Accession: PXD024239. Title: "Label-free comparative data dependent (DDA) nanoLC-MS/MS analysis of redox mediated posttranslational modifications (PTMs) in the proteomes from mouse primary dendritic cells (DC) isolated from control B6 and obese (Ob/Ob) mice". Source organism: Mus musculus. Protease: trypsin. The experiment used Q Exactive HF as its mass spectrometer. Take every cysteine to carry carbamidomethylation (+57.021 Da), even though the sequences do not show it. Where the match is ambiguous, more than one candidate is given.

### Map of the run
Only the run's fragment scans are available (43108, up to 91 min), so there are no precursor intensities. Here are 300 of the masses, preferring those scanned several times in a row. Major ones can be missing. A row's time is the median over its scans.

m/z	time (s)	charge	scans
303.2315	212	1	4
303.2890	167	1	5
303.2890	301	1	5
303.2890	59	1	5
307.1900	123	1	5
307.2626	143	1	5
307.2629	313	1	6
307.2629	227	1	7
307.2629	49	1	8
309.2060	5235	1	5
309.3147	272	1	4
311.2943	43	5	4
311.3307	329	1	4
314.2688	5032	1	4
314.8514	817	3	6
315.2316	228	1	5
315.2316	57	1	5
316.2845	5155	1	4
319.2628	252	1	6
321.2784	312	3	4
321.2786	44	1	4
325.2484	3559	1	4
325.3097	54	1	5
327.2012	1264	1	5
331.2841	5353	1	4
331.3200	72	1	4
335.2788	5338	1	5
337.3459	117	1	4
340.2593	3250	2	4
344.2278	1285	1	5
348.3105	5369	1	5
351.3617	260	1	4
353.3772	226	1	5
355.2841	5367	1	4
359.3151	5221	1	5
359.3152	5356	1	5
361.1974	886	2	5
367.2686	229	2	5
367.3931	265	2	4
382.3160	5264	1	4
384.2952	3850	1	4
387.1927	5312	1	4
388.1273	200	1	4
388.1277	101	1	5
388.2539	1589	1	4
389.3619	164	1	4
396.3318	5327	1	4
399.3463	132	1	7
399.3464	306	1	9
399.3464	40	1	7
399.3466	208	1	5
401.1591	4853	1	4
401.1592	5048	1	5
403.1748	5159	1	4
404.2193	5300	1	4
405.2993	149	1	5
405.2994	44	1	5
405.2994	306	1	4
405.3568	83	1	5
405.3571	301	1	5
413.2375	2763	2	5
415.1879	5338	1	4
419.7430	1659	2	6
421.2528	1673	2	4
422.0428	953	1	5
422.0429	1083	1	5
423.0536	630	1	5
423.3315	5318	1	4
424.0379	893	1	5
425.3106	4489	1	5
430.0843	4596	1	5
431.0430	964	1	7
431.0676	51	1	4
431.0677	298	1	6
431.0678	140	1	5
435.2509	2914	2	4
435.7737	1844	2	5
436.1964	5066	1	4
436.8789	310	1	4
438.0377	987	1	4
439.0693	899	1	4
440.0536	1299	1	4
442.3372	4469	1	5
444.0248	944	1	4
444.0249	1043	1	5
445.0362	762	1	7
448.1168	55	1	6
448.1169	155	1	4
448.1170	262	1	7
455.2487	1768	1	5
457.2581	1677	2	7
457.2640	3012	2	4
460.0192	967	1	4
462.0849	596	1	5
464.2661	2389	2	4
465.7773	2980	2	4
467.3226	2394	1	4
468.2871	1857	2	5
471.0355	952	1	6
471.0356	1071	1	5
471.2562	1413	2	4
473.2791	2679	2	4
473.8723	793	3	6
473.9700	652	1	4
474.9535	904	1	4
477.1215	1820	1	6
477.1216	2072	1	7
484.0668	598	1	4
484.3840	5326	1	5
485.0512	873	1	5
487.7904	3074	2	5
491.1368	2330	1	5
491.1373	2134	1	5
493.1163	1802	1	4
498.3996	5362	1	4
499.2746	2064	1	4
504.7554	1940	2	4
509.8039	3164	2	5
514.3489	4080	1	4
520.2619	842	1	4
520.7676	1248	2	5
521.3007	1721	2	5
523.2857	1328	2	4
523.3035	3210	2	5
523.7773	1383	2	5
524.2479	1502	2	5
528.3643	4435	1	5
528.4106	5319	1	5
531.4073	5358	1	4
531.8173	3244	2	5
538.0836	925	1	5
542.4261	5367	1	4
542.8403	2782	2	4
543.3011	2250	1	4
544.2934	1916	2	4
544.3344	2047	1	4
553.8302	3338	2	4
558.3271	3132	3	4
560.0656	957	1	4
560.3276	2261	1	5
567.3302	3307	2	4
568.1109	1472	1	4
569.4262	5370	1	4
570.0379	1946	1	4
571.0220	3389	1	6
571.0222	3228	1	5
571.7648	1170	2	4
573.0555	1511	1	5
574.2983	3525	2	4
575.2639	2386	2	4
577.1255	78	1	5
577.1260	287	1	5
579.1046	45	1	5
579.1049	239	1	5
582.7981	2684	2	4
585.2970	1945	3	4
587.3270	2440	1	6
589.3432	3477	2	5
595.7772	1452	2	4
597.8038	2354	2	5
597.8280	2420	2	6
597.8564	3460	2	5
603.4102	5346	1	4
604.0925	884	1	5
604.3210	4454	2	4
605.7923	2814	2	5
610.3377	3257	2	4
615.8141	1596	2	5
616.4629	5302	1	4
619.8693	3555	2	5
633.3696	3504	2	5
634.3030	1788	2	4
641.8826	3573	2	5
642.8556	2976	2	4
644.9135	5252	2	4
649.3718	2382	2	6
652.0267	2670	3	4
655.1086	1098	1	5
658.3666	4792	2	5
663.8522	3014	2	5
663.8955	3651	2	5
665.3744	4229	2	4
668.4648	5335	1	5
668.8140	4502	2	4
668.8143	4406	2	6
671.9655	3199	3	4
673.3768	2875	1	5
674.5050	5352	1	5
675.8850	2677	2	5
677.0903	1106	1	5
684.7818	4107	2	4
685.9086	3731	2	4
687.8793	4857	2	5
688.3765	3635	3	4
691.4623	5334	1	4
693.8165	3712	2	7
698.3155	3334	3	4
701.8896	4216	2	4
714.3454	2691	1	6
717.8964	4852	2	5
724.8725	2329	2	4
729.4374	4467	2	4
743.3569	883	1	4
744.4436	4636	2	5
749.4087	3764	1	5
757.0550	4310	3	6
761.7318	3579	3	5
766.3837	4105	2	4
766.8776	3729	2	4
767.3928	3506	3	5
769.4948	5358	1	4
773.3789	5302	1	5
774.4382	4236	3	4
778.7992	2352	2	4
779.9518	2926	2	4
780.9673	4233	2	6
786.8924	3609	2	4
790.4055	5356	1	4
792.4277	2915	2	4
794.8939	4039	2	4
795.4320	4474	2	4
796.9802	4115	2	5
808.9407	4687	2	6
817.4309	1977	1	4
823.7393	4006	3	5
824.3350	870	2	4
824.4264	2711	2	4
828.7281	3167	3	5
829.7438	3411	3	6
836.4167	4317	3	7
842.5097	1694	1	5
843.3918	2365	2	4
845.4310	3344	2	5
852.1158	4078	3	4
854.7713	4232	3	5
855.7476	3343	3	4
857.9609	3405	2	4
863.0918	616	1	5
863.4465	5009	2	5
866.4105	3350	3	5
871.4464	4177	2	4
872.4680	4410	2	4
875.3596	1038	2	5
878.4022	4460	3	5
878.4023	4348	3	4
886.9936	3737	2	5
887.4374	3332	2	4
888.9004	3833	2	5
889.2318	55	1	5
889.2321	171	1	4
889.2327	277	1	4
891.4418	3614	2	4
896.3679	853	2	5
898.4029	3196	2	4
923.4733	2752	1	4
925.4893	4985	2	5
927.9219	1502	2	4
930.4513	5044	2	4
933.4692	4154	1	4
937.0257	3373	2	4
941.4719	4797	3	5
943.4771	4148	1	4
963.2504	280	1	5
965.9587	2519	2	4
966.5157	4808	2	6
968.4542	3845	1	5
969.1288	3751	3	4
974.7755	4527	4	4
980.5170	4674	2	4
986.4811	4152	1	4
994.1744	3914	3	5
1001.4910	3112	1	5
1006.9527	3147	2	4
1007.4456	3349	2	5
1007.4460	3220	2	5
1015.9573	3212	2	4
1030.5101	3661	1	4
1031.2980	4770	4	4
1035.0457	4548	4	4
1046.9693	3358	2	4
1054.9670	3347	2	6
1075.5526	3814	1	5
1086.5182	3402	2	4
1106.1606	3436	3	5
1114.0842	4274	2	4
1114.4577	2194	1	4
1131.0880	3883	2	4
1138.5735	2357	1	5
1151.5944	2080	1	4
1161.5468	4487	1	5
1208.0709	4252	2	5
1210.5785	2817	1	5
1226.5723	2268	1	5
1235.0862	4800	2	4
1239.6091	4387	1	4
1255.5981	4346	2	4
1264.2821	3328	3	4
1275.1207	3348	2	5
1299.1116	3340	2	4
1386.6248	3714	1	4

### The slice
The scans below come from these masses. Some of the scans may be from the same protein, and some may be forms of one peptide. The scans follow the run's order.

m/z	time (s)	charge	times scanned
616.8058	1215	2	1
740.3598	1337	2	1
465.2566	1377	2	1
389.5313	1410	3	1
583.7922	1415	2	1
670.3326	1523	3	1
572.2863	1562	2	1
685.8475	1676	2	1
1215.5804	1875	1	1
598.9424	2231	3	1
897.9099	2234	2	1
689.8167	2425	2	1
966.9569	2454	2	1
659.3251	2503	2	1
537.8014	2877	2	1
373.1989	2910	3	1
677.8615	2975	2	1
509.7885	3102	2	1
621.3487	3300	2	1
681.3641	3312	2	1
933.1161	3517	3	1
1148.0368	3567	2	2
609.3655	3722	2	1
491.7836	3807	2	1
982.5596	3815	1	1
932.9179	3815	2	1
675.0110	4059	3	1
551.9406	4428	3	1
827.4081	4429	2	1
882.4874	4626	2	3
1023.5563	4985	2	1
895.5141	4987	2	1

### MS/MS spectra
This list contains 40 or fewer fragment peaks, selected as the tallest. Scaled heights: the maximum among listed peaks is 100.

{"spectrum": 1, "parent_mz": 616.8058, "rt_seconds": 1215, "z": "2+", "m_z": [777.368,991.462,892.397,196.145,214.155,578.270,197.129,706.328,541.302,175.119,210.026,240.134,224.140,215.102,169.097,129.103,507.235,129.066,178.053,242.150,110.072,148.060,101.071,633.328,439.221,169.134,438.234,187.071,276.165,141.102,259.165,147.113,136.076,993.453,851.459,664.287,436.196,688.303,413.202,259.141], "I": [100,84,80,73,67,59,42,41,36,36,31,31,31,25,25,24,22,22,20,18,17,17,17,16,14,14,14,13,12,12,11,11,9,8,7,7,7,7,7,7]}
Leading candidate: QIVDAQAACTR (99%)
Peak annotations: 777.37 is y7 | 991.46 is y9 | 892.40 is y8 | 214.16 is a2 | 578.27 is y5 | 706.33 is y6 | 175.12 is y1 | 224.14 is b2-H2O | 215.10 is internal-VD | 507.24 is y4 | 242.15 is b2 | 101.07 is a1 | 439.22 is b4-NH3 | 438.23 is b4-H2O | 187.07 is internal-DA | 276.17 is y2 | 436.20 is y3 | 259.14 is y2-NH3

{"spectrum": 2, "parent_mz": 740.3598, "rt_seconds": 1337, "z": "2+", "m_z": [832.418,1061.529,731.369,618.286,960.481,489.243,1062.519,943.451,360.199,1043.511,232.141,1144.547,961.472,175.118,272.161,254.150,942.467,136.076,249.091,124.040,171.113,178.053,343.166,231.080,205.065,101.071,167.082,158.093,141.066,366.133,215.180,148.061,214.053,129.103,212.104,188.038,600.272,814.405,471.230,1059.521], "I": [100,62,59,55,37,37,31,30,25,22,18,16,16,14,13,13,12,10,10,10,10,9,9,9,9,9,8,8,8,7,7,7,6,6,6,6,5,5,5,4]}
Leading candidate: LGTM(+15.99)TQTLEEQGR (99%)
Peak annotations: 832.42 is y7 | 1061.53 is y9 | 731.37 is y6 | 618.29 is y5 | 960.48 is y8 | 489.24 is y4 | 943.45 is y8-NH3 | 360.20 is y3 | 1043.51 is y9-H2O | 232.14 is y2 | 175.12 is y1 | 272.16 is b3 | 254.15 is b3-H2O | 942.47 is y8-H2O | 249.09 is internal-TM(+15.99) | 171.11 is b2 | 231.08 is internal-TM(+15.99)-H2O | 101.07 is immonium Q | 158.09 is y1-NH3 | 600.27 is y5-H2O | 814.41 is y7-H2O | 471.23 is y4-H2O

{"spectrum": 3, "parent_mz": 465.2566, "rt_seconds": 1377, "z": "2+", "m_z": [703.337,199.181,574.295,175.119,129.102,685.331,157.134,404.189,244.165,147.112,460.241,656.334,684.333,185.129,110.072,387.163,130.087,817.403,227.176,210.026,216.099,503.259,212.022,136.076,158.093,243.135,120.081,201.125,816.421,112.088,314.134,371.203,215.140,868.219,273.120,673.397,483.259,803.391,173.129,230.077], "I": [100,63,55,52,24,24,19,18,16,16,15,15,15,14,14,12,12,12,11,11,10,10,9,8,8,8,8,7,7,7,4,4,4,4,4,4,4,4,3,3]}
Leading candidate: LLEAVNDR (99%)
Peak annotations: 703.34 is y6 | 199.18 is a2 | 574.30 is y5 | 175.12 is y1 | 685.33 is y6-H2O | 404.19 is y3 | 387.16 is y3-NH3 | 227.18 is b2 | 503.26 is y4 | 158.09 is y1-NH3 | 243.14 is internal-LE | 816.42 is y7 | 112.09 is immonium R-NH3 | 215.14 is internal-LE-CO | 273.12 is y2-NH3 | 230.08 is internal-ND

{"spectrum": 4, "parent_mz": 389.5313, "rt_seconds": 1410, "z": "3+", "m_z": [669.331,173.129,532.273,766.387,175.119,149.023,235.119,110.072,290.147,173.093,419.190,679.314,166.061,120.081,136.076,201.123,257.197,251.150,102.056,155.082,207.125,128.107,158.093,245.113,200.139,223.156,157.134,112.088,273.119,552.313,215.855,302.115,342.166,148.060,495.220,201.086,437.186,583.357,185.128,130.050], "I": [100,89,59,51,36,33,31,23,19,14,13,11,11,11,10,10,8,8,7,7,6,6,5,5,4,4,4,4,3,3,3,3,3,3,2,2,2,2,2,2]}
Leading candidate: SLAEPHLEDR (99%)
Peak annotations: 669.33 is y5 | 173.13 is a2 | 532.27 is y4 | 766.39 is y6 | 175.12 is y1 | 235.12 is internal-PH | 110.07 is immonium H | 290.15 is y2 | 173.09 is internal-AE-CO | 419.19 is y3 | 201.12 is b2 | 251.15 is internal-HL | 102.06 is immonium E | 207.13 is internal-PH-CO | 158.09 is y1-NH3 | 223.16 is internal-HL-CO | 157.13 is internal-LA-CO | 112.09 is immonium R-NH3 | 273.12 is y2-NH3 | 495.22 is internal-HLED | 201.09 is internal-AE | 185.13 is internal-LA

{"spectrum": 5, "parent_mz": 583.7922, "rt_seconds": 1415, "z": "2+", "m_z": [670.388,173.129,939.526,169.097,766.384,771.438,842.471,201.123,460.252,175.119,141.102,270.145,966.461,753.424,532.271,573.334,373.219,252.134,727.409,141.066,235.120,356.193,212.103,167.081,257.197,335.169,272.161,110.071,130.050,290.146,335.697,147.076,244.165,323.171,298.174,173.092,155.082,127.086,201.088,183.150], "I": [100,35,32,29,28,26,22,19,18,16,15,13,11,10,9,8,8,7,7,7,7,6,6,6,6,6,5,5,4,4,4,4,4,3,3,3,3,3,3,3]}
Same neutral mass as scan 4, at another charge and at about the same time. The peaks in common include that scan's b2, y1, y2, y4 and y6.
Leading candidate: SLAEPHLEDR (99%)
Peak annotations: 173.13 is a2 | 766.38 is y6 | 201.12 is b2 | 175.12 is y1 | 966.46 is y8 | 532.27 is y4 | 335.17 is y5++ | 272.16 is b3 | 110.07 is immonium H | 290.15 is y2 | 244.17 is a3

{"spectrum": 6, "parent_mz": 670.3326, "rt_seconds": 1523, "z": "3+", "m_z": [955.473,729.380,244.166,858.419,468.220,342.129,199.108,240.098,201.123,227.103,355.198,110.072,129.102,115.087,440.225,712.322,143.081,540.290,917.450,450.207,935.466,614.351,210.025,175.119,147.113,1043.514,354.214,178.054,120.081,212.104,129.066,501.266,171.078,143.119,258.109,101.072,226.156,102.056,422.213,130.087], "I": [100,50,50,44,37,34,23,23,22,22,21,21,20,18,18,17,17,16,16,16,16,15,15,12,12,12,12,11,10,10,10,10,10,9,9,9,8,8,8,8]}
Leading candidate: AASTHPVTTSTPEDLEQPK (99%)
Peak annotations: 955.47 is y8 | 729.38 is y6 | 244.17 is y2 | 858.42 is y7 | 468.22 is b5 | 342.13 is internal-PED | 199.11 is internal-TP | 240.10 is internal-EQ-H2O | 201.12 is internal-VT | 227.10 is internal-PE | 355.20 is y3-NH3 | 110.07 is immonium H | 129.10 is y1-H2O | 115.09 is a2 | 440.23 is a5 | 143.08 is b2 | 450.21 is b5-H2O | 935.47 is b10-H2O | 614.35 is y5 | 147.11 is y1 | 354.21 is y3-H2O | 212.10 is b3-H2O | 501.27 is y4 | 258.11 is internal-EQ | 101.07 is immonium Q | 226.16 is y2-H2O | 102.06 is immonium E | 130.09 is y1-NH3

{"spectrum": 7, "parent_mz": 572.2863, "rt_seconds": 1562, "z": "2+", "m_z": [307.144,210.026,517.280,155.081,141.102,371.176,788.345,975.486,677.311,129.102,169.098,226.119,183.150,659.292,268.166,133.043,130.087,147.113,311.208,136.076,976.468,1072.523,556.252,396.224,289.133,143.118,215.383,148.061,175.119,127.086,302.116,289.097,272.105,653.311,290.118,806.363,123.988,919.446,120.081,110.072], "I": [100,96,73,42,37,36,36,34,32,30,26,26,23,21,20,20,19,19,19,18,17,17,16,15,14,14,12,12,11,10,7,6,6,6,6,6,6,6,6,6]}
Leading candidate: APGLQCPICK (99%)
Peak annotations: 307.14 is y2 | 517.28 is y4 | 155.08 is internal-PG | 141.10 is a2 | 371.18 is internal-CPI | 788.35 is y6-NH3 | 975.49 is y8 | 677.31 is y5 | 129.10 is y1-H2O | 169.10 is b2 | 226.12 is b3 | 268.17 is internal-PGL | 133.04 is immonium C(cam) | 130.09 is y1-NH3 | 147.11 is y1 | 1072.52 is y9 | 556.25 is internal-PGLQC | 396.22 is internal-PGLQ | 289.13 is y2-H2O | 127.09 is internal-PG-CO | 289.10 is internal-QC | 653.31 is internal-PGLQCP | 290.12 is y2-NH3

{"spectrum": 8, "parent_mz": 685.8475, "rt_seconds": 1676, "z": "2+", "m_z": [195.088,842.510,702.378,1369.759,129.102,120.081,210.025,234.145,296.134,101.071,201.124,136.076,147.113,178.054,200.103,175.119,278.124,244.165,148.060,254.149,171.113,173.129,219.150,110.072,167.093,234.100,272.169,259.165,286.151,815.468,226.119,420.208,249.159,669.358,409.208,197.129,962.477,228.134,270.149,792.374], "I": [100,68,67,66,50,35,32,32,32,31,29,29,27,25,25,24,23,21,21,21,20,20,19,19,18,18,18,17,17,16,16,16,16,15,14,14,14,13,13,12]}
Leading candidate: GHTIGIGDSIADSK (99%)
Peak annotations: 195.09 is b2 | 129.10 is y1-H2O | 234.15 is y2 | 296.13 is b3 | 147.11 is y1 | 278.12 is b3-H2O | 110.07 is immonium H | 167.09 is a2 | 420.21 is y4 | 962.48 is y10 | 228.13 is internal-GIG | 792.37 is y8

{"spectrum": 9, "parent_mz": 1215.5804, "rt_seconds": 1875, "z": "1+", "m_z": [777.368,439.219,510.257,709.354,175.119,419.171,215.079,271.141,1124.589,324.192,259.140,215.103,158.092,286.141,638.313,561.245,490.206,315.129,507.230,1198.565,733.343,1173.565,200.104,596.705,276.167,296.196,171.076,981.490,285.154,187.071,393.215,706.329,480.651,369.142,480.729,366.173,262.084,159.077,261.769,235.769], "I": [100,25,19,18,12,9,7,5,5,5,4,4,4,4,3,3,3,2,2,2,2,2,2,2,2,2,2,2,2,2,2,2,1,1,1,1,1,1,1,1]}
Relative to scan 1, the neutral mass is about 17.02 Da lighter. Recurring here: scan 1's y1, y2, y4, y6 and y7.
Leading candidate: (-17.03)-QIVDAQAACTR (99%)
Peak annotations: 777.37 is y7 | 439.22 is b4 | 510.26 is b5 | 709.35 is b7 | 175.12 is y1 | 271.14 is internal-AQA | 324.19 is b3 | 215.10 is internal-VD | 286.14 is internal-VDA | 638.31 is b6 | 561.25 is y5-NH3 | 315.13 is internal-DAQ | 507.23 is y4 | 1198.57 is p-NH3 | 200.10 is internal-AQ | 276.17 is y2 | 296.20 is a3 | 187.07 is internal-DA | 706.33 is y6 | 262.08 is internal-CT | 159.08 is internal-DA-CO

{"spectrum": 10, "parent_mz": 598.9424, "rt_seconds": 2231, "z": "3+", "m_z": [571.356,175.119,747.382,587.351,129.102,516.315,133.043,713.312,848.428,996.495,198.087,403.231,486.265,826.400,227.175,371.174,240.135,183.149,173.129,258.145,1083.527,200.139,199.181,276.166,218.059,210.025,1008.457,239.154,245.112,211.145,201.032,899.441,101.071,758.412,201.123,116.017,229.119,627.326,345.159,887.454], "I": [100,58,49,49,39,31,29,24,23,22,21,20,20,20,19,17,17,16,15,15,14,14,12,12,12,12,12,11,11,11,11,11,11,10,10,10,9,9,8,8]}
Leading candidate: GCAKPLCCTCALLDR (99%)
Peak annotations: 175.12 is y1 | 747.38 is y6 | 587.35 is y5 | 516.32 is y4 | 133.04 is immonium C(cam) | 848.43 is y7 | 403.23 is y3 | 371.17 is internal-PLC | 218.06 is b2 | 1008.46 is y8 | 627.33 is b6 | 345.16 is internal-CAL

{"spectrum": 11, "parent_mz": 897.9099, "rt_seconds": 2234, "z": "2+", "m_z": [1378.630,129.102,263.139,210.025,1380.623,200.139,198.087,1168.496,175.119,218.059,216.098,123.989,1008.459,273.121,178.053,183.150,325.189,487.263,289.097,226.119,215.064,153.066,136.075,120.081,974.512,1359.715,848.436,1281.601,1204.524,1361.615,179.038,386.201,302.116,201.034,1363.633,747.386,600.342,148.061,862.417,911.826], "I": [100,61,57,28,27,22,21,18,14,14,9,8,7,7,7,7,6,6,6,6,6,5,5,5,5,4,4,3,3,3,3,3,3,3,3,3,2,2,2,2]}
Same neutral mass as scan 10, at another charge and at about the same time. Recurring here: that scan's b2, y1, y6, y7 and y8.
Leading candidate: GCAKPLCCTCALLDR (99%)
Peak annotations: 1378.63 is y11 | 1168.50 is y9 | 175.12 is y1 | 218.06 is b2 | 1008.46 is y8 | 273.12 is y2-NH3 | 289.10 is b3 | 848.44 is y7 | 1361.62 is y11-NH3 | 386.20 is y3-NH3 | 747.39 is y6

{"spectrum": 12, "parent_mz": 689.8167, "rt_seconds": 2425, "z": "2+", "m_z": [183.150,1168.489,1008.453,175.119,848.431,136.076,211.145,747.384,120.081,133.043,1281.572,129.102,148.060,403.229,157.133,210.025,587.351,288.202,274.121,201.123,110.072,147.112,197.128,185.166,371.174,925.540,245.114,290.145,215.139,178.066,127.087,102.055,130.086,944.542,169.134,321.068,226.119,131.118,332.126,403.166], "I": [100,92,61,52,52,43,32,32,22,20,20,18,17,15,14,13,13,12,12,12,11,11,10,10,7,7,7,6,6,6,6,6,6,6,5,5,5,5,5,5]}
Against scan 11, the neutral mass is about 416.19 Da lighter. Recurring here: scan 11's y1, y6, y7, y8 and y9.
Leading candidate: PLCCTCALLDR (99%)
Peak annotations: 183.15 is a2 | 1168.49 is y9 | 1008.45 is y8 | 175.12 is y1 | 848.43 is y7 | 211.15 is b2 | 747.38 is y6 | 133.04 is immonium C(cam) | 1281.57 is y10 | 403.23 is y3 | 587.35 is y5 | 274.12 is internal-LC | 371.17 is b3 | 290.15 is y2 | 321.07 is internal-CC

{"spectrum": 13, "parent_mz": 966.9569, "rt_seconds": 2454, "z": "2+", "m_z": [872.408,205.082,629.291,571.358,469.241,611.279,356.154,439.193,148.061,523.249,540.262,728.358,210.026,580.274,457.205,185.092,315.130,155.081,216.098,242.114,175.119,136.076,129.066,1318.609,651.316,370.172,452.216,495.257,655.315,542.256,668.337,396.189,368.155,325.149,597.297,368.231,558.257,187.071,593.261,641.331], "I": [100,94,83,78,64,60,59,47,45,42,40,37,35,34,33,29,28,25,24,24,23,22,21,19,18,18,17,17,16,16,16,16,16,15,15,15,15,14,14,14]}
Leading candidate: SGASTATAVTDVPSGNLAGAGE (60%)
Peak annotations: 872.41 is y10 | 205.08 is y2 | 629.29 is b8-H2O | 469.24 is internal-PSGNL | 356.15 is internal-PSGN | 148.06 is y1 | 728.36 is b9-H2O | 457.21 is b6-H2O | 315.13 is y4-H2O | 216.10 is b3 | 242.11 is internal-PSG | 558.26 is b7-H2O | 187.07 is y2-H2O

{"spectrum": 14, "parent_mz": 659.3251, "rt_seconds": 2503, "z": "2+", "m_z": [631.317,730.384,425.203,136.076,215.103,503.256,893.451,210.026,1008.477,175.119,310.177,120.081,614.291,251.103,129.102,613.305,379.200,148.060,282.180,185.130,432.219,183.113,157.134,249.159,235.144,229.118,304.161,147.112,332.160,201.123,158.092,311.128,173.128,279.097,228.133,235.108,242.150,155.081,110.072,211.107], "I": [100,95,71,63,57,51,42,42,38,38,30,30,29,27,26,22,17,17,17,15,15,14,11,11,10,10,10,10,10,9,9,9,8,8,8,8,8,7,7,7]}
Leading candidate: (-17.03)-QVVDYVQAQER (99%)
Peak annotations: 631.32 is y5 | 730.38 is y6 | 425.20 is b4 | 136.08 is immonium Y | 215.10 is internal-VD | 503.26 is y4 | 893.45 is y7 | 1008.48 is y8 | 175.12 is y1 | 310.18 is b3 | 614.29 is y5-NH3 | 251.10 is internal-DY-CO | 613.31 is y5-H2O | 282.18 is a3 | 432.22 is y3 | 183.11 is a2 | 304.16 is y2 | 158.09 is y1-NH3 | 279.10 is internal-DY | 228.13 is internal-VQ | 211.11 is b2

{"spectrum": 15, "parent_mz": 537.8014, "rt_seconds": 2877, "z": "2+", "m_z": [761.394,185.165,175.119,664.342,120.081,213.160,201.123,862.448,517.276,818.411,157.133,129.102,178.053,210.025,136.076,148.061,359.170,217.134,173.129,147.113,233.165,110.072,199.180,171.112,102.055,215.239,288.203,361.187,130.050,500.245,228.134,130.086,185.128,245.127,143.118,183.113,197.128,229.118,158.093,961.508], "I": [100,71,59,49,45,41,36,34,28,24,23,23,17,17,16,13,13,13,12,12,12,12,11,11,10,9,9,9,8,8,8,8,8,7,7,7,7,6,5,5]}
Leading candidate: IVTPFNIDR (99%)
Peak annotations: 761.39 is y6 | 185.17 is a2 | 175.12 is y1 | 664.34 is y5 | 120.08 is immonium F | 213.16 is b2 | 201.12 is internal-VT | 862.45 is y7 | 517.28 is y4 | 359.17 is internal-PFN | 217.13 is internal-PF-CO | 173.13 is internal-VT-CO | 500.25 is y4-NH3 | 228.13 is internal-NI | 245.13 is internal-PF | 183.11 is internal-VT-H2O | 229.12 is internal-ID | 158.09 is y1-NH3 | 961.51 is y8

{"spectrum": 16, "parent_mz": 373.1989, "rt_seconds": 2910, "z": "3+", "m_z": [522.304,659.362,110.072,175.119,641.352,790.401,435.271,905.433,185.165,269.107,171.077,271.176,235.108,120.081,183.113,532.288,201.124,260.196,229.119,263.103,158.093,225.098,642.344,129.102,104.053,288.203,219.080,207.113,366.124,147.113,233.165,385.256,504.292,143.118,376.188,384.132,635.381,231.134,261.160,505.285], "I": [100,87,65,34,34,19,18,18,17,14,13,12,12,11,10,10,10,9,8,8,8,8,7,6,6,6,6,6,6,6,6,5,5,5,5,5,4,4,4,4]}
Leading candidate: VLDMHSFLR (99%)
Peak annotations: 522.30 is y4 | 659.36 is y5 | 110.07 is immonium H | 175.12 is y1 | 641.35 is y5-H2O | 790.40 is y6 | 435.27 is y3 | 905.43 is y7 | 185.17 is a2 | 269.11 is internal-MH | 271.18 is y2-NH3 | 235.11 is internal-SF | 120.08 is immonium F | 201.12 is internal-LD-CO | 229.12 is internal-LD | 158.09 is y1-NH3 | 225.10 is internal-HS | 104.05 is immonium M | 288.20 is y2 | 207.11 is internal-SF-CO | 233.17 is internal-FL-CO | 504.29 is y4-H2O | 384.13 is internal-DMH | 261.16 is internal-FL

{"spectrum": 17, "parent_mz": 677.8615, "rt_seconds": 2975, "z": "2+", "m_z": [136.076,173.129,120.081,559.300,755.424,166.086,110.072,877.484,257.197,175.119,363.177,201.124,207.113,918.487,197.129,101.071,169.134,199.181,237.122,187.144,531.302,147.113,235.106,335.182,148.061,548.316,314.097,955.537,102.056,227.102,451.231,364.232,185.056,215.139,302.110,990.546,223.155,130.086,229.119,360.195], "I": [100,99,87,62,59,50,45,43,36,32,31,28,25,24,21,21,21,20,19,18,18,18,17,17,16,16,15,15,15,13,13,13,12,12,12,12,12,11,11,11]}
Leading candidate: TVPGAHPVPVYAF (50%)
Peak annotations: 136.08 is immonium Y | 173.13 is a2 | 120.08 is immonium F | 559.30 is internal-PGAHPV | 166.09 is y1 | 110.07 is immonium H | 363.18 is internal-PGAH | 201.12 is b2 | 237.12 is y2 | 955.54 is b10

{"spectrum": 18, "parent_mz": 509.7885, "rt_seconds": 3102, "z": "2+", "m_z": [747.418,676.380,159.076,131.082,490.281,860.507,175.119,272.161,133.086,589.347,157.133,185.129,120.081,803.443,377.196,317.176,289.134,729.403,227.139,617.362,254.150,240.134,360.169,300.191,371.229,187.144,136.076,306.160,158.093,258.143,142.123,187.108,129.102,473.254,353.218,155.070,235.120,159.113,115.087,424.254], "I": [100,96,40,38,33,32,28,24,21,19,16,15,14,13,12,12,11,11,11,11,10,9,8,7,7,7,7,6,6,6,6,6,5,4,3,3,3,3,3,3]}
Leading candidate: SALASVLAMR (99%)
Peak annotations: 747.42 is y7 | 676.38 is y6 | 159.08 is b2 | 131.08 is a2 | 490.28 is y4 | 860.51 is y8 | 175.12 is y1 | 272.16 is b3 | 589.35 is y5 | 157.13 is internal-AL-CO | 185.13 is internal-AL | 377.20 is y3 | 289.13 is y2-NH3 | 729.40 is y7-H2O | 254.15 is b3-H2O | 240.13 is internal-ASV-H2O | 360.17 is y3-NH3 | 300.19 is internal-SVL | 371.23 is internal-LASV | 306.16 is y2 | 158.09 is y1-NH3 | 258.14 is internal-ASV | 187.11 is internal-SV | 473.25 is y4-NH3 | 159.11 is internal-SV-CO

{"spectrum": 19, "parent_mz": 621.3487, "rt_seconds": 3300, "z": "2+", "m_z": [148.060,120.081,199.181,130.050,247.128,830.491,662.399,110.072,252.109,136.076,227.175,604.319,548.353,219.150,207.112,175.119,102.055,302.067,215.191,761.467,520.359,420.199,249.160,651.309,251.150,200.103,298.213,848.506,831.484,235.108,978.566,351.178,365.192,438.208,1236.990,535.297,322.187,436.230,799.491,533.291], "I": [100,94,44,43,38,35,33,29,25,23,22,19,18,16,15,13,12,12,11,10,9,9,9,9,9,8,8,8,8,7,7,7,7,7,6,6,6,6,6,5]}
Leading candidate: LLALHNVSFVE (99%)
Peak annotations: 148.06 is y1 | 120.08 is immonium F | 199.18 is a2 | 130.05 is y1-H2O | 247.13 is y2 | 830.49 is b8-H2O | 662.40 is b6 | 110.07 is immonium H | 252.11 is internal-HN | 227.18 is b2 | 548.35 is b5 | 207.11 is internal-SF-CO | 102.06 is immonium E | 761.47 is b7 | 520.36 is a5 | 251.15 is internal-LH | 298.21 is b3 | 848.51 is b8 | 235.11 is internal-SF | 351.18 is internal-HNV | 365.19 is internal-LHN | 438.21 is internal-HNVS | 322.19 is internal-ALH | 436.23 is internal-ALHN

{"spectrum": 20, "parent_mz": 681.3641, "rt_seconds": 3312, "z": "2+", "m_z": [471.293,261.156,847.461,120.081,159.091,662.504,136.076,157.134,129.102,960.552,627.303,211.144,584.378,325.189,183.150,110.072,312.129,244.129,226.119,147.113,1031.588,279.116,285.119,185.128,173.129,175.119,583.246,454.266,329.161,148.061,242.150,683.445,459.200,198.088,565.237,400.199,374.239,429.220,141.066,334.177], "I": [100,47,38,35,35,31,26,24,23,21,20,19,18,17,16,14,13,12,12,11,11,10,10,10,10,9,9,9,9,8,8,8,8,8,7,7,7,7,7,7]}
Leading candidate: ASGGGAFMVLPLNK (90%)
Peak annotations: 471.29 is y4 | 261.16 is y2 | 120.08 is immonium F | 129.10 is y1-H2O | 584.38 is y5 | 325.19 is internal-PLN | 312.13 is b5-H2O | 244.13 is y2-NH3 | 147.11 is y1 | 454.27 is y4-NH3 | 683.45 is y6 | 198.09 is b3-H2O | 374.24 is y3 | 141.07 is b2-H2O

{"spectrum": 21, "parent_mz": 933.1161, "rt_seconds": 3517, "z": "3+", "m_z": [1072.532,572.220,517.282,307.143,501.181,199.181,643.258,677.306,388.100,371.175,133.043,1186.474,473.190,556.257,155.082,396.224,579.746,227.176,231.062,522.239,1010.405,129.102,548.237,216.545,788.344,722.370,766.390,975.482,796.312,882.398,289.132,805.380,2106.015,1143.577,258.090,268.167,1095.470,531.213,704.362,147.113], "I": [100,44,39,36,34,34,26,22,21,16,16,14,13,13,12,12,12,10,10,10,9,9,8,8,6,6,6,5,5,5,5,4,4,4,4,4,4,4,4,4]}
Against scan 7, the neutral mass is about 1653.77 Da heavier. Shared peaks include scan 7's y1, y2, y4, y5, y8 and y9.
Leading candidate: LLPCLHTLCSGCLEAPGLQCPICK (90%)
Peak annotations: 1072.53 is y9 | 517.28 is y4 | 307.14 is y2 | 199.18 is a2 | 677.31 is y5 | 371.18 is internal-LPC | 133.04 is immonium C(cam) | 556.26 is internal-PGLQC | 155.08 is internal-PG | 396.22 is internal-PGLQ | 227.18 is b2 | 129.10 is y1-H2O | 788.34 is y6-NH3 | 722.37 is internal-PCLHTL | 975.48 is y8 | 289.13 is y2-H2O | 805.38 is y6 | 1143.58 is y10 | 258.09 is internal-PC | 268.17 is internal-PGL | 147.11 is y1

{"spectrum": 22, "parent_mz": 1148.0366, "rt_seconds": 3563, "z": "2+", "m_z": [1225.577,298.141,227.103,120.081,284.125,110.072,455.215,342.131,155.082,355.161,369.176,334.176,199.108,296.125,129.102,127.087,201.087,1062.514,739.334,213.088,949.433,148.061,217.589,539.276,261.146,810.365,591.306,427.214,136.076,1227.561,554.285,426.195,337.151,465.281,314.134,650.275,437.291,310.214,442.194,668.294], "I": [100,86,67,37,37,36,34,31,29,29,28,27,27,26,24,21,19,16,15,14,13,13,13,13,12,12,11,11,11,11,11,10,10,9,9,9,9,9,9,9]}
Leading candidate: KSDLFQDDLYPDTAGPEAALE (90%)
Peak annotations: 1225.58 is b10 | 298.14 is internal-PEA | 120.08 is immonium F | 284.13 is internal-GPE | 355.16 is internal-AGPE | 369.18 is internal-PEAA | 199.11 is b2-NH3 | 1062.51 is b9 | 949.43 is b8 | 148.06 is y1 | 261.15 is y2 | 136.08 is immonium Y | 314.13 is b3-NH3 | 442.19 is internal-PDTAG

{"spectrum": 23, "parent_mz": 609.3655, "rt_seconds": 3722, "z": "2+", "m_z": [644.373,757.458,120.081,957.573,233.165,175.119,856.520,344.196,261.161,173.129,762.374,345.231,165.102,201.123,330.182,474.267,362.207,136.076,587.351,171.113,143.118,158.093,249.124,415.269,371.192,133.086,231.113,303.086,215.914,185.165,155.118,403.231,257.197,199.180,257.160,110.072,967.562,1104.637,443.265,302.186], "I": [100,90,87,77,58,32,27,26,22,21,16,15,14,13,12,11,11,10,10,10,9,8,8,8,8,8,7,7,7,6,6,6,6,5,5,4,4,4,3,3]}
Leading candidate: IFTVLGIEAVR (99%)
Peak annotations: 644.37 is y6 | 757.46 is y7 | 120.08 is immonium F | 957.57 is y9 | 233.17 is a2 | 175.12 is y1 | 856.52 is y8 | 344.20 is b3-H2O | 261.16 is b2 | 173.13 is internal-TV-CO | 201.12 is internal-TV | 474.27 is y4 | 362.21 is b3 | 587.35 is y5 | 171.11 is internal-LG | 143.12 is internal-LG-CO | 158.09 is y1-NH3 | 249.12 is internal-FT | 371.19 is internal-GIEA | 231.11 is internal-FT-H2O | 257.16 is y2-NH3 | 1104.64 is y10 | 443.27 is b4-H2O

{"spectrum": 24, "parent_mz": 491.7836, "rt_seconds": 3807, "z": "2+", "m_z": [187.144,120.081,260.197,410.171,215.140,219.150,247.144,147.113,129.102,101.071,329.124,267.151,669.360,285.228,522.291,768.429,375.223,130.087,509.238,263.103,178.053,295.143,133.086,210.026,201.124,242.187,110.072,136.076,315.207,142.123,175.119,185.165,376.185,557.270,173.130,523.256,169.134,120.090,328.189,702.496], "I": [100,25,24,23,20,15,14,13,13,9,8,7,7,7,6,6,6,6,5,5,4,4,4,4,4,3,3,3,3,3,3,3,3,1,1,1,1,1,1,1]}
Leading candidate: TLVFFDLK (99%)
Peak annotations: 187.14 is a2 | 120.08 is immonium F | 260.20 is y2 | 410.17 is internal-FFD | 215.14 is b2 | 219.15 is internal-VF-CO | 247.14 is internal-VF | 147.11 is y1 | 129.10 is y1-H2O | 267.15 is internal-FF-CO | 669.36 is y5 | 522.29 is y4 | 768.43 is y6 | 375.22 is y3 | 130.09 is y1-NH3 | 509.24 is internal-VFFD | 263.10 is internal-FD | 295.14 is internal-FF | 242.19 is y2-H2O | 376.19 is internal-FDL | 523.26 is internal-FFDL

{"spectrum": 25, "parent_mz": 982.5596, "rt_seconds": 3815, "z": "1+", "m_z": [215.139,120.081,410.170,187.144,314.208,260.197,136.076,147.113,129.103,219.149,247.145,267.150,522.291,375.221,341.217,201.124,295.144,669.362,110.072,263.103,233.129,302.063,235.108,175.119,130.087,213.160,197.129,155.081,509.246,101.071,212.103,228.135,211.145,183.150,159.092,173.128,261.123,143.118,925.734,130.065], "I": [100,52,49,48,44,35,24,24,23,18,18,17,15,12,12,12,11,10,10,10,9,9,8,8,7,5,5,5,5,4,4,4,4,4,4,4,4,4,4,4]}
Same neutral mass as scan 24, at another charge and at about the same time. Recurring here: that scan's b2, y1, y2, y3, y4 and y5.
Leading candidate: TLVFFDLK (99%)
Peak annotations: 215.14 is b2 | 120.08 is immonium F | 410.17 is internal-FFD | 187.14 is a2 | 314.21 is b3 | 260.20 is y2 | 147.11 is y1 | 129.10 is y1-H2O | 219.15 is internal-VF-CO | 247.15 is internal-VF | 267.15 is internal-FF-CO | 522.29 is y4 | 375.22 is y3 | 295.14 is internal-FF | 669.36 is y5 | 263.10 is internal-FD | 235.11 is internal-FD-CO | 213.16 is internal-LV

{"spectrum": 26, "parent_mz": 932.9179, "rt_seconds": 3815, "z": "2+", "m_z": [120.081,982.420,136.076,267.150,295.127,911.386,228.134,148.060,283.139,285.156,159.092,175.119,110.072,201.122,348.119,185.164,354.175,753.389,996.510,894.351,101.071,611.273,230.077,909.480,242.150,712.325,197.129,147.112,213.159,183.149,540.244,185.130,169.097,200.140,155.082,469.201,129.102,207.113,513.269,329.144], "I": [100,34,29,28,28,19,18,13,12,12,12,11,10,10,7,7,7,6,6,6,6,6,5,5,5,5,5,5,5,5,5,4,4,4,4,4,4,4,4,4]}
Leading candidate: APGQADANGEALDNVFFE (90%)
Peak annotations: 120.08 is immonium F | 982.42 is b11 | 295.13 is y2 | 911.39 is b10 | 148.06 is y1 | 283.14 is internal-PGQ | 354.18 is b4 | 894.35 is b10-NH3 | 101.07 is immonium Q | 611.27 is b7 | 230.08 is internal-DN | 540.24 is b6 | 185.13 is internal-AL | 169.10 is b2 | 155.08 is internal-PG | 469.20 is internal-PGQAD | 329.14 is internal-DNV

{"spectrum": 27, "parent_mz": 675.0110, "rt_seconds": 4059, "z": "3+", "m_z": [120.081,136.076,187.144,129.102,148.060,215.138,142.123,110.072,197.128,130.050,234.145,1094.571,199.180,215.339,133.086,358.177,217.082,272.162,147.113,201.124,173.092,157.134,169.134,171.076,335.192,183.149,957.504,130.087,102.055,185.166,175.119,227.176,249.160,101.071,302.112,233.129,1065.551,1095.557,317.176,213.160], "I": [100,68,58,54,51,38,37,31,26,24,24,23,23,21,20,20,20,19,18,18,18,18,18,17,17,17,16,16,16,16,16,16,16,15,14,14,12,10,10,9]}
Leading candidate: ITDEPPYIHFLNTFTSK (90%)
Peak annotations: 120.08 is immonium F | 136.08 is immonium Y | 187.14 is a2 | 129.10 is y1-H2O | 215.14 is b2 | 110.07 is immonium H | 197.13 is b2-H2O | 234.15 is y2 | 1094.57 is y9 | 358.18 is internal-PPY | 217.08 is internal-TD | 147.11 is y1 | 335.19 is y3 | 957.50 is y8 | 130.09 is y1-NH3 | 102.06 is immonium E

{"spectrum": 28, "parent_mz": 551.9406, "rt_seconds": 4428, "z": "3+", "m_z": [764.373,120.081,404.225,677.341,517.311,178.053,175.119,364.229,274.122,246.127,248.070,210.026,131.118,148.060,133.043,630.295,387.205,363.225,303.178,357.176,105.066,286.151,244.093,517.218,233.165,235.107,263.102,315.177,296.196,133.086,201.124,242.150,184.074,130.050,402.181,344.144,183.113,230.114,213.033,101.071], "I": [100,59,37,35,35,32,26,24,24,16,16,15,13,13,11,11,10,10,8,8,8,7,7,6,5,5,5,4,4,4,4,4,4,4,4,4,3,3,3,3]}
Leading candidate: LCLQDFISCITQR (99%)
Peak annotations: 764.37 is y6 | 120.08 is immonium F | 404.23 is y3 | 677.34 is y5 | 517.31 is y4 | 175.12 is y1 | 274.12 is b2 | 246.13 is a2 | 248.07 is internal-SC | 133.04 is immonium C(cam) | 630.30 is b5 | 387.21 is b3 | 303.18 is y2 | 357.18 is internal-LQD | 286.15 is y2-NH3 | 244.09 is internal-QD | 235.11 is internal-DF-CO | 263.10 is internal-DF | 201.12 is internal-IS | 242.15 is internal-LQ | 402.18 is internal-CLQ | 183.11 is internal-IS-H2O | 230.11 is internal-TQ | 101.07 is immonium Q

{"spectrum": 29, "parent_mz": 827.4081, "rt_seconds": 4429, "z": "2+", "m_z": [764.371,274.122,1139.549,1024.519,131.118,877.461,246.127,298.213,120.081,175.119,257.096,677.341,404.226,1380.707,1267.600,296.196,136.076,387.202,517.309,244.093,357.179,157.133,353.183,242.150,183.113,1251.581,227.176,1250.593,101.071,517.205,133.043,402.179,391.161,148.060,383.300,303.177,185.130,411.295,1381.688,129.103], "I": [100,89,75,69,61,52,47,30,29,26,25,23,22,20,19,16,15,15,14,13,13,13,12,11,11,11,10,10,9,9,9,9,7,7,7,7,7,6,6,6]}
The same neutral mass as scan 28, in a different charge state and at about the same time. Recurring here: scan 28's b2, b3, y1, y2, y3, y4, y5 and y6.
Leading candidate: LCLQDFISCITQR (99%)
Peak annotations: 764.37 is y6 | 274.12 is b2 | 1139.55 is y9 | 1024.52 is y8 | 877.46 is y7 | 246.13 is a2 | 120.08 is immonium F | 175.12 is y1 | 677.34 is y5 | 404.23 is y3 | 1380.71 is y11 | 1267.60 is y10 | 387.20 is b3 | 517.31 is y4 | 244.09 is internal-QD | 357.18 is internal-LQD | 242.15 is internal-LQ | 1250.59 is b10 | 101.07 is immonium Q | 517.21 is internal-CLQD | 133.04 is immonium C(cam) | 402.18 is internal-CLQ | 391.16 is internal-QDF | 303.18 is y2

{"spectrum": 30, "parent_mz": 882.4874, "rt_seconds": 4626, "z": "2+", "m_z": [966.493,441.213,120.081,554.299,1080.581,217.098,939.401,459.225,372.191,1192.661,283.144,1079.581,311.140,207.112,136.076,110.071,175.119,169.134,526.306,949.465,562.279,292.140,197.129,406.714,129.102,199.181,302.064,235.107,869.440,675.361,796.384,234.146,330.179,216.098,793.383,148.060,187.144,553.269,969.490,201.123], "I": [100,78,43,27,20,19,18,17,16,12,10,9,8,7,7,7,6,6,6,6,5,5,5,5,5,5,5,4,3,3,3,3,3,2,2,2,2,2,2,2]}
Leading candidate: (-17.03)-QIFSLIIPGHINCIR (99%)
Peak annotations: 966.49 is y8 | 441.21 is b4-H2O | 120.08 is immonium F | 554.30 is b5-H2O | 217.10 is internal-FS-H2O | 459.23 is b4 | 372.19 is b3 | 1192.66 is y10 | 1079.58 is y9 | 207.11 is b2-H2O | 110.07 is immonium H | 175.12 is y1 | 949.47 is y8-NH3 | 562.28 is y4 | 292.14 is internal-PGH | 197.13 is a2 | 235.11 is internal-FS | 869.44 is y7 | 675.36 is y5 | 201.12 is internal-SL

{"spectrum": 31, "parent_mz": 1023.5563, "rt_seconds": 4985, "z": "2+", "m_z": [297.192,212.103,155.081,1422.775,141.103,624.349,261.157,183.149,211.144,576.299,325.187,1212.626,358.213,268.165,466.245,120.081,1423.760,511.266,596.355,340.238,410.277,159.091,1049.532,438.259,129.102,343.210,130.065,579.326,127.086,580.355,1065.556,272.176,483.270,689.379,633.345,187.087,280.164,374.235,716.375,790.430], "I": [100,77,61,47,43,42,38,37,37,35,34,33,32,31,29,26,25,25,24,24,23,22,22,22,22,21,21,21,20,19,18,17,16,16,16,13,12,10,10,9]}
Leading candidate: LWGPGLPIFFQTLSDINK (99%)
Peak annotations: 212.10 is internal-GPG | 1422.78 is y12 | 624.35 is b6 | 261.16 is y2 | 576.30 is y5 | 325.19 is internal-GPGL | 1212.63 is y10 | 358.21 is internal-PIF | 268.17 is internal-PGL | 120.08 is immonium F | 511.27 is b5 | 596.36 is a6 | 159.09 is immonium W | 129.10 is y1-H2O | 1065.56 is y9 | 272.18 is a2 | 483.27 is a5 | 689.38 is y6 | 374.24 is y3 | 790.43 is y7

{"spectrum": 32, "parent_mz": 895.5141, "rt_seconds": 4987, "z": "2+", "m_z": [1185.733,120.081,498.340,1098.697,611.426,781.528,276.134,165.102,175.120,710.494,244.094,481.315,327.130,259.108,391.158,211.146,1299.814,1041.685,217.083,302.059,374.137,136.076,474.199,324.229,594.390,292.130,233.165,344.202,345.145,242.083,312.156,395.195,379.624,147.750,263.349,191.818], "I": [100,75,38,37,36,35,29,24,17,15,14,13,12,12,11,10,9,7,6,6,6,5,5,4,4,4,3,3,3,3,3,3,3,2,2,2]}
Leading candidate: FQDTISGFLAVLPLIR (99%)
Peak annotations: 1185.73 is y11 | 120.08 is immonium F | 498.34 is y4 | 1098.70 is y10 | 611.43 is y5 | 781.53 is y7 | 276.13 is b2 | 175.12 is y1 | 710.49 is y6 | 244.09 is internal-QD | 481.32 is y4-NH3 | 259.11 is b2-NH3 | 391.16 is b3 | 211.15 is internal-LP | 1041.69 is y9 | 217.08 is internal-DT | 374.14 is b3-NH3 | 474.20 is b4-H2O | 324.23 is internal-LPL | 594.39 is y5-NH3 | 292.13 is internal-SGF

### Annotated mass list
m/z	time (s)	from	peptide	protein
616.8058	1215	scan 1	QIVDAQAACTR	Pml
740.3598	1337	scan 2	LGTM(+15.99)TQTLEEQGR	Pml
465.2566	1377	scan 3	LLEAVNDR	Pml
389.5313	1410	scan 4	SLAEPHLEDR	Pml
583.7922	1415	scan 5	SLAEPHLEDR	Pml
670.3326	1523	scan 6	AASTHPVTTSTPEDLEQPK	Pml
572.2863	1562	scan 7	APGLQCPICK	Pml
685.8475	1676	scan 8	GHTIGIGDSIADSK	Polr2a
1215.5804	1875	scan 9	(-17.03)-QIVDAQAACTR	Pml
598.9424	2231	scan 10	GCAKPLCCTCALLDR	Pml
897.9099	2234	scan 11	GCAKPLCCTCALLDR	Pml
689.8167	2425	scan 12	PLCCTCALLDR	Pml
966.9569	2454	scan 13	SGASTATAVTDVPSGNLAGAGE (uncertain)	Coro1b, if the peptide is right
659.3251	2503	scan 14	(-17.03)-QVVDYVQAQER	Pml
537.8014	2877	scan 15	IVTPFNIDR	Polr2a
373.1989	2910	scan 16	VLDMHSFLR	Pml
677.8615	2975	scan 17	TVPGAHPVPVYAF (only a guess)	Pml, if the peptide is right
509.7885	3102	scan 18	SALASVLAMR	Pml
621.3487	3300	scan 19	LLALHNVSFVE	Pml
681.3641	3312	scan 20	ASGGGAFMVLPLNK	Coro1b
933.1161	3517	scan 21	LLPCLHTLCSGCLEAPGLQCPICK	Pml
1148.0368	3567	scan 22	KSDLFQDDLYPDTAGPEAALE	Coro1b (or a close relative)
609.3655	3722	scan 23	IFTVLGIEAVR	Polr2a
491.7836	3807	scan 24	TLVFFDLK	Pml
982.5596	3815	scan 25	TLVFFDLK	Pml
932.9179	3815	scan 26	APGQADANGEALDNVFFE	Pml
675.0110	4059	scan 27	ITDEPPYIHFLNTFTSK	Coro1b
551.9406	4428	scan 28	LCLQDFISCITQR	Pml
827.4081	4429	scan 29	LCLQDFISCITQR	Pml
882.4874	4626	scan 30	(-17.03)-QIFSLIIPGHINCIR	Polr2a
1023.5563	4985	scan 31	LWGPGLPIFFQTLSDINK	Pml
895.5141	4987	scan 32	FQDTISGFLAVLPLIR	Pml

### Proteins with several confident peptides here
- Scans 1, 2, 3, 4, 5, 6, 7, 9, 10, 11, 12, 14, 16, 18, 19, 21, 24, 25, 26, 28, 29, 31 and 32: 18 peptides of Protein PML (Pml, Q60953). These scans cover residues 74-115, 126-136, 210-224, 244-256, 289-299, 301-308, 349-357, 385-397, 414-432, 609-626, 688-705, 709-724, 751-760 and 806-816 of its 885 residues. Scan 17 may belong here too.
- Scans 8, 15, 23 and 30: 4 peptides of DNA-directed RNA polymerase II subunit RPB1 (Polr2a, P08775). These scans cover residues 393-401, 590-604, 684-697 and 1365-1375 of its 1970 residues.
- Scans 20, 22 and 27: 3 peptides of Coronin-1B (Coro1b, Q9WUM3). These scans cover residues 54-67, 297-313 and 355-375 of its 484 residues. 1 of the peptides could also come from a close relative. Scan 13 may belong here too.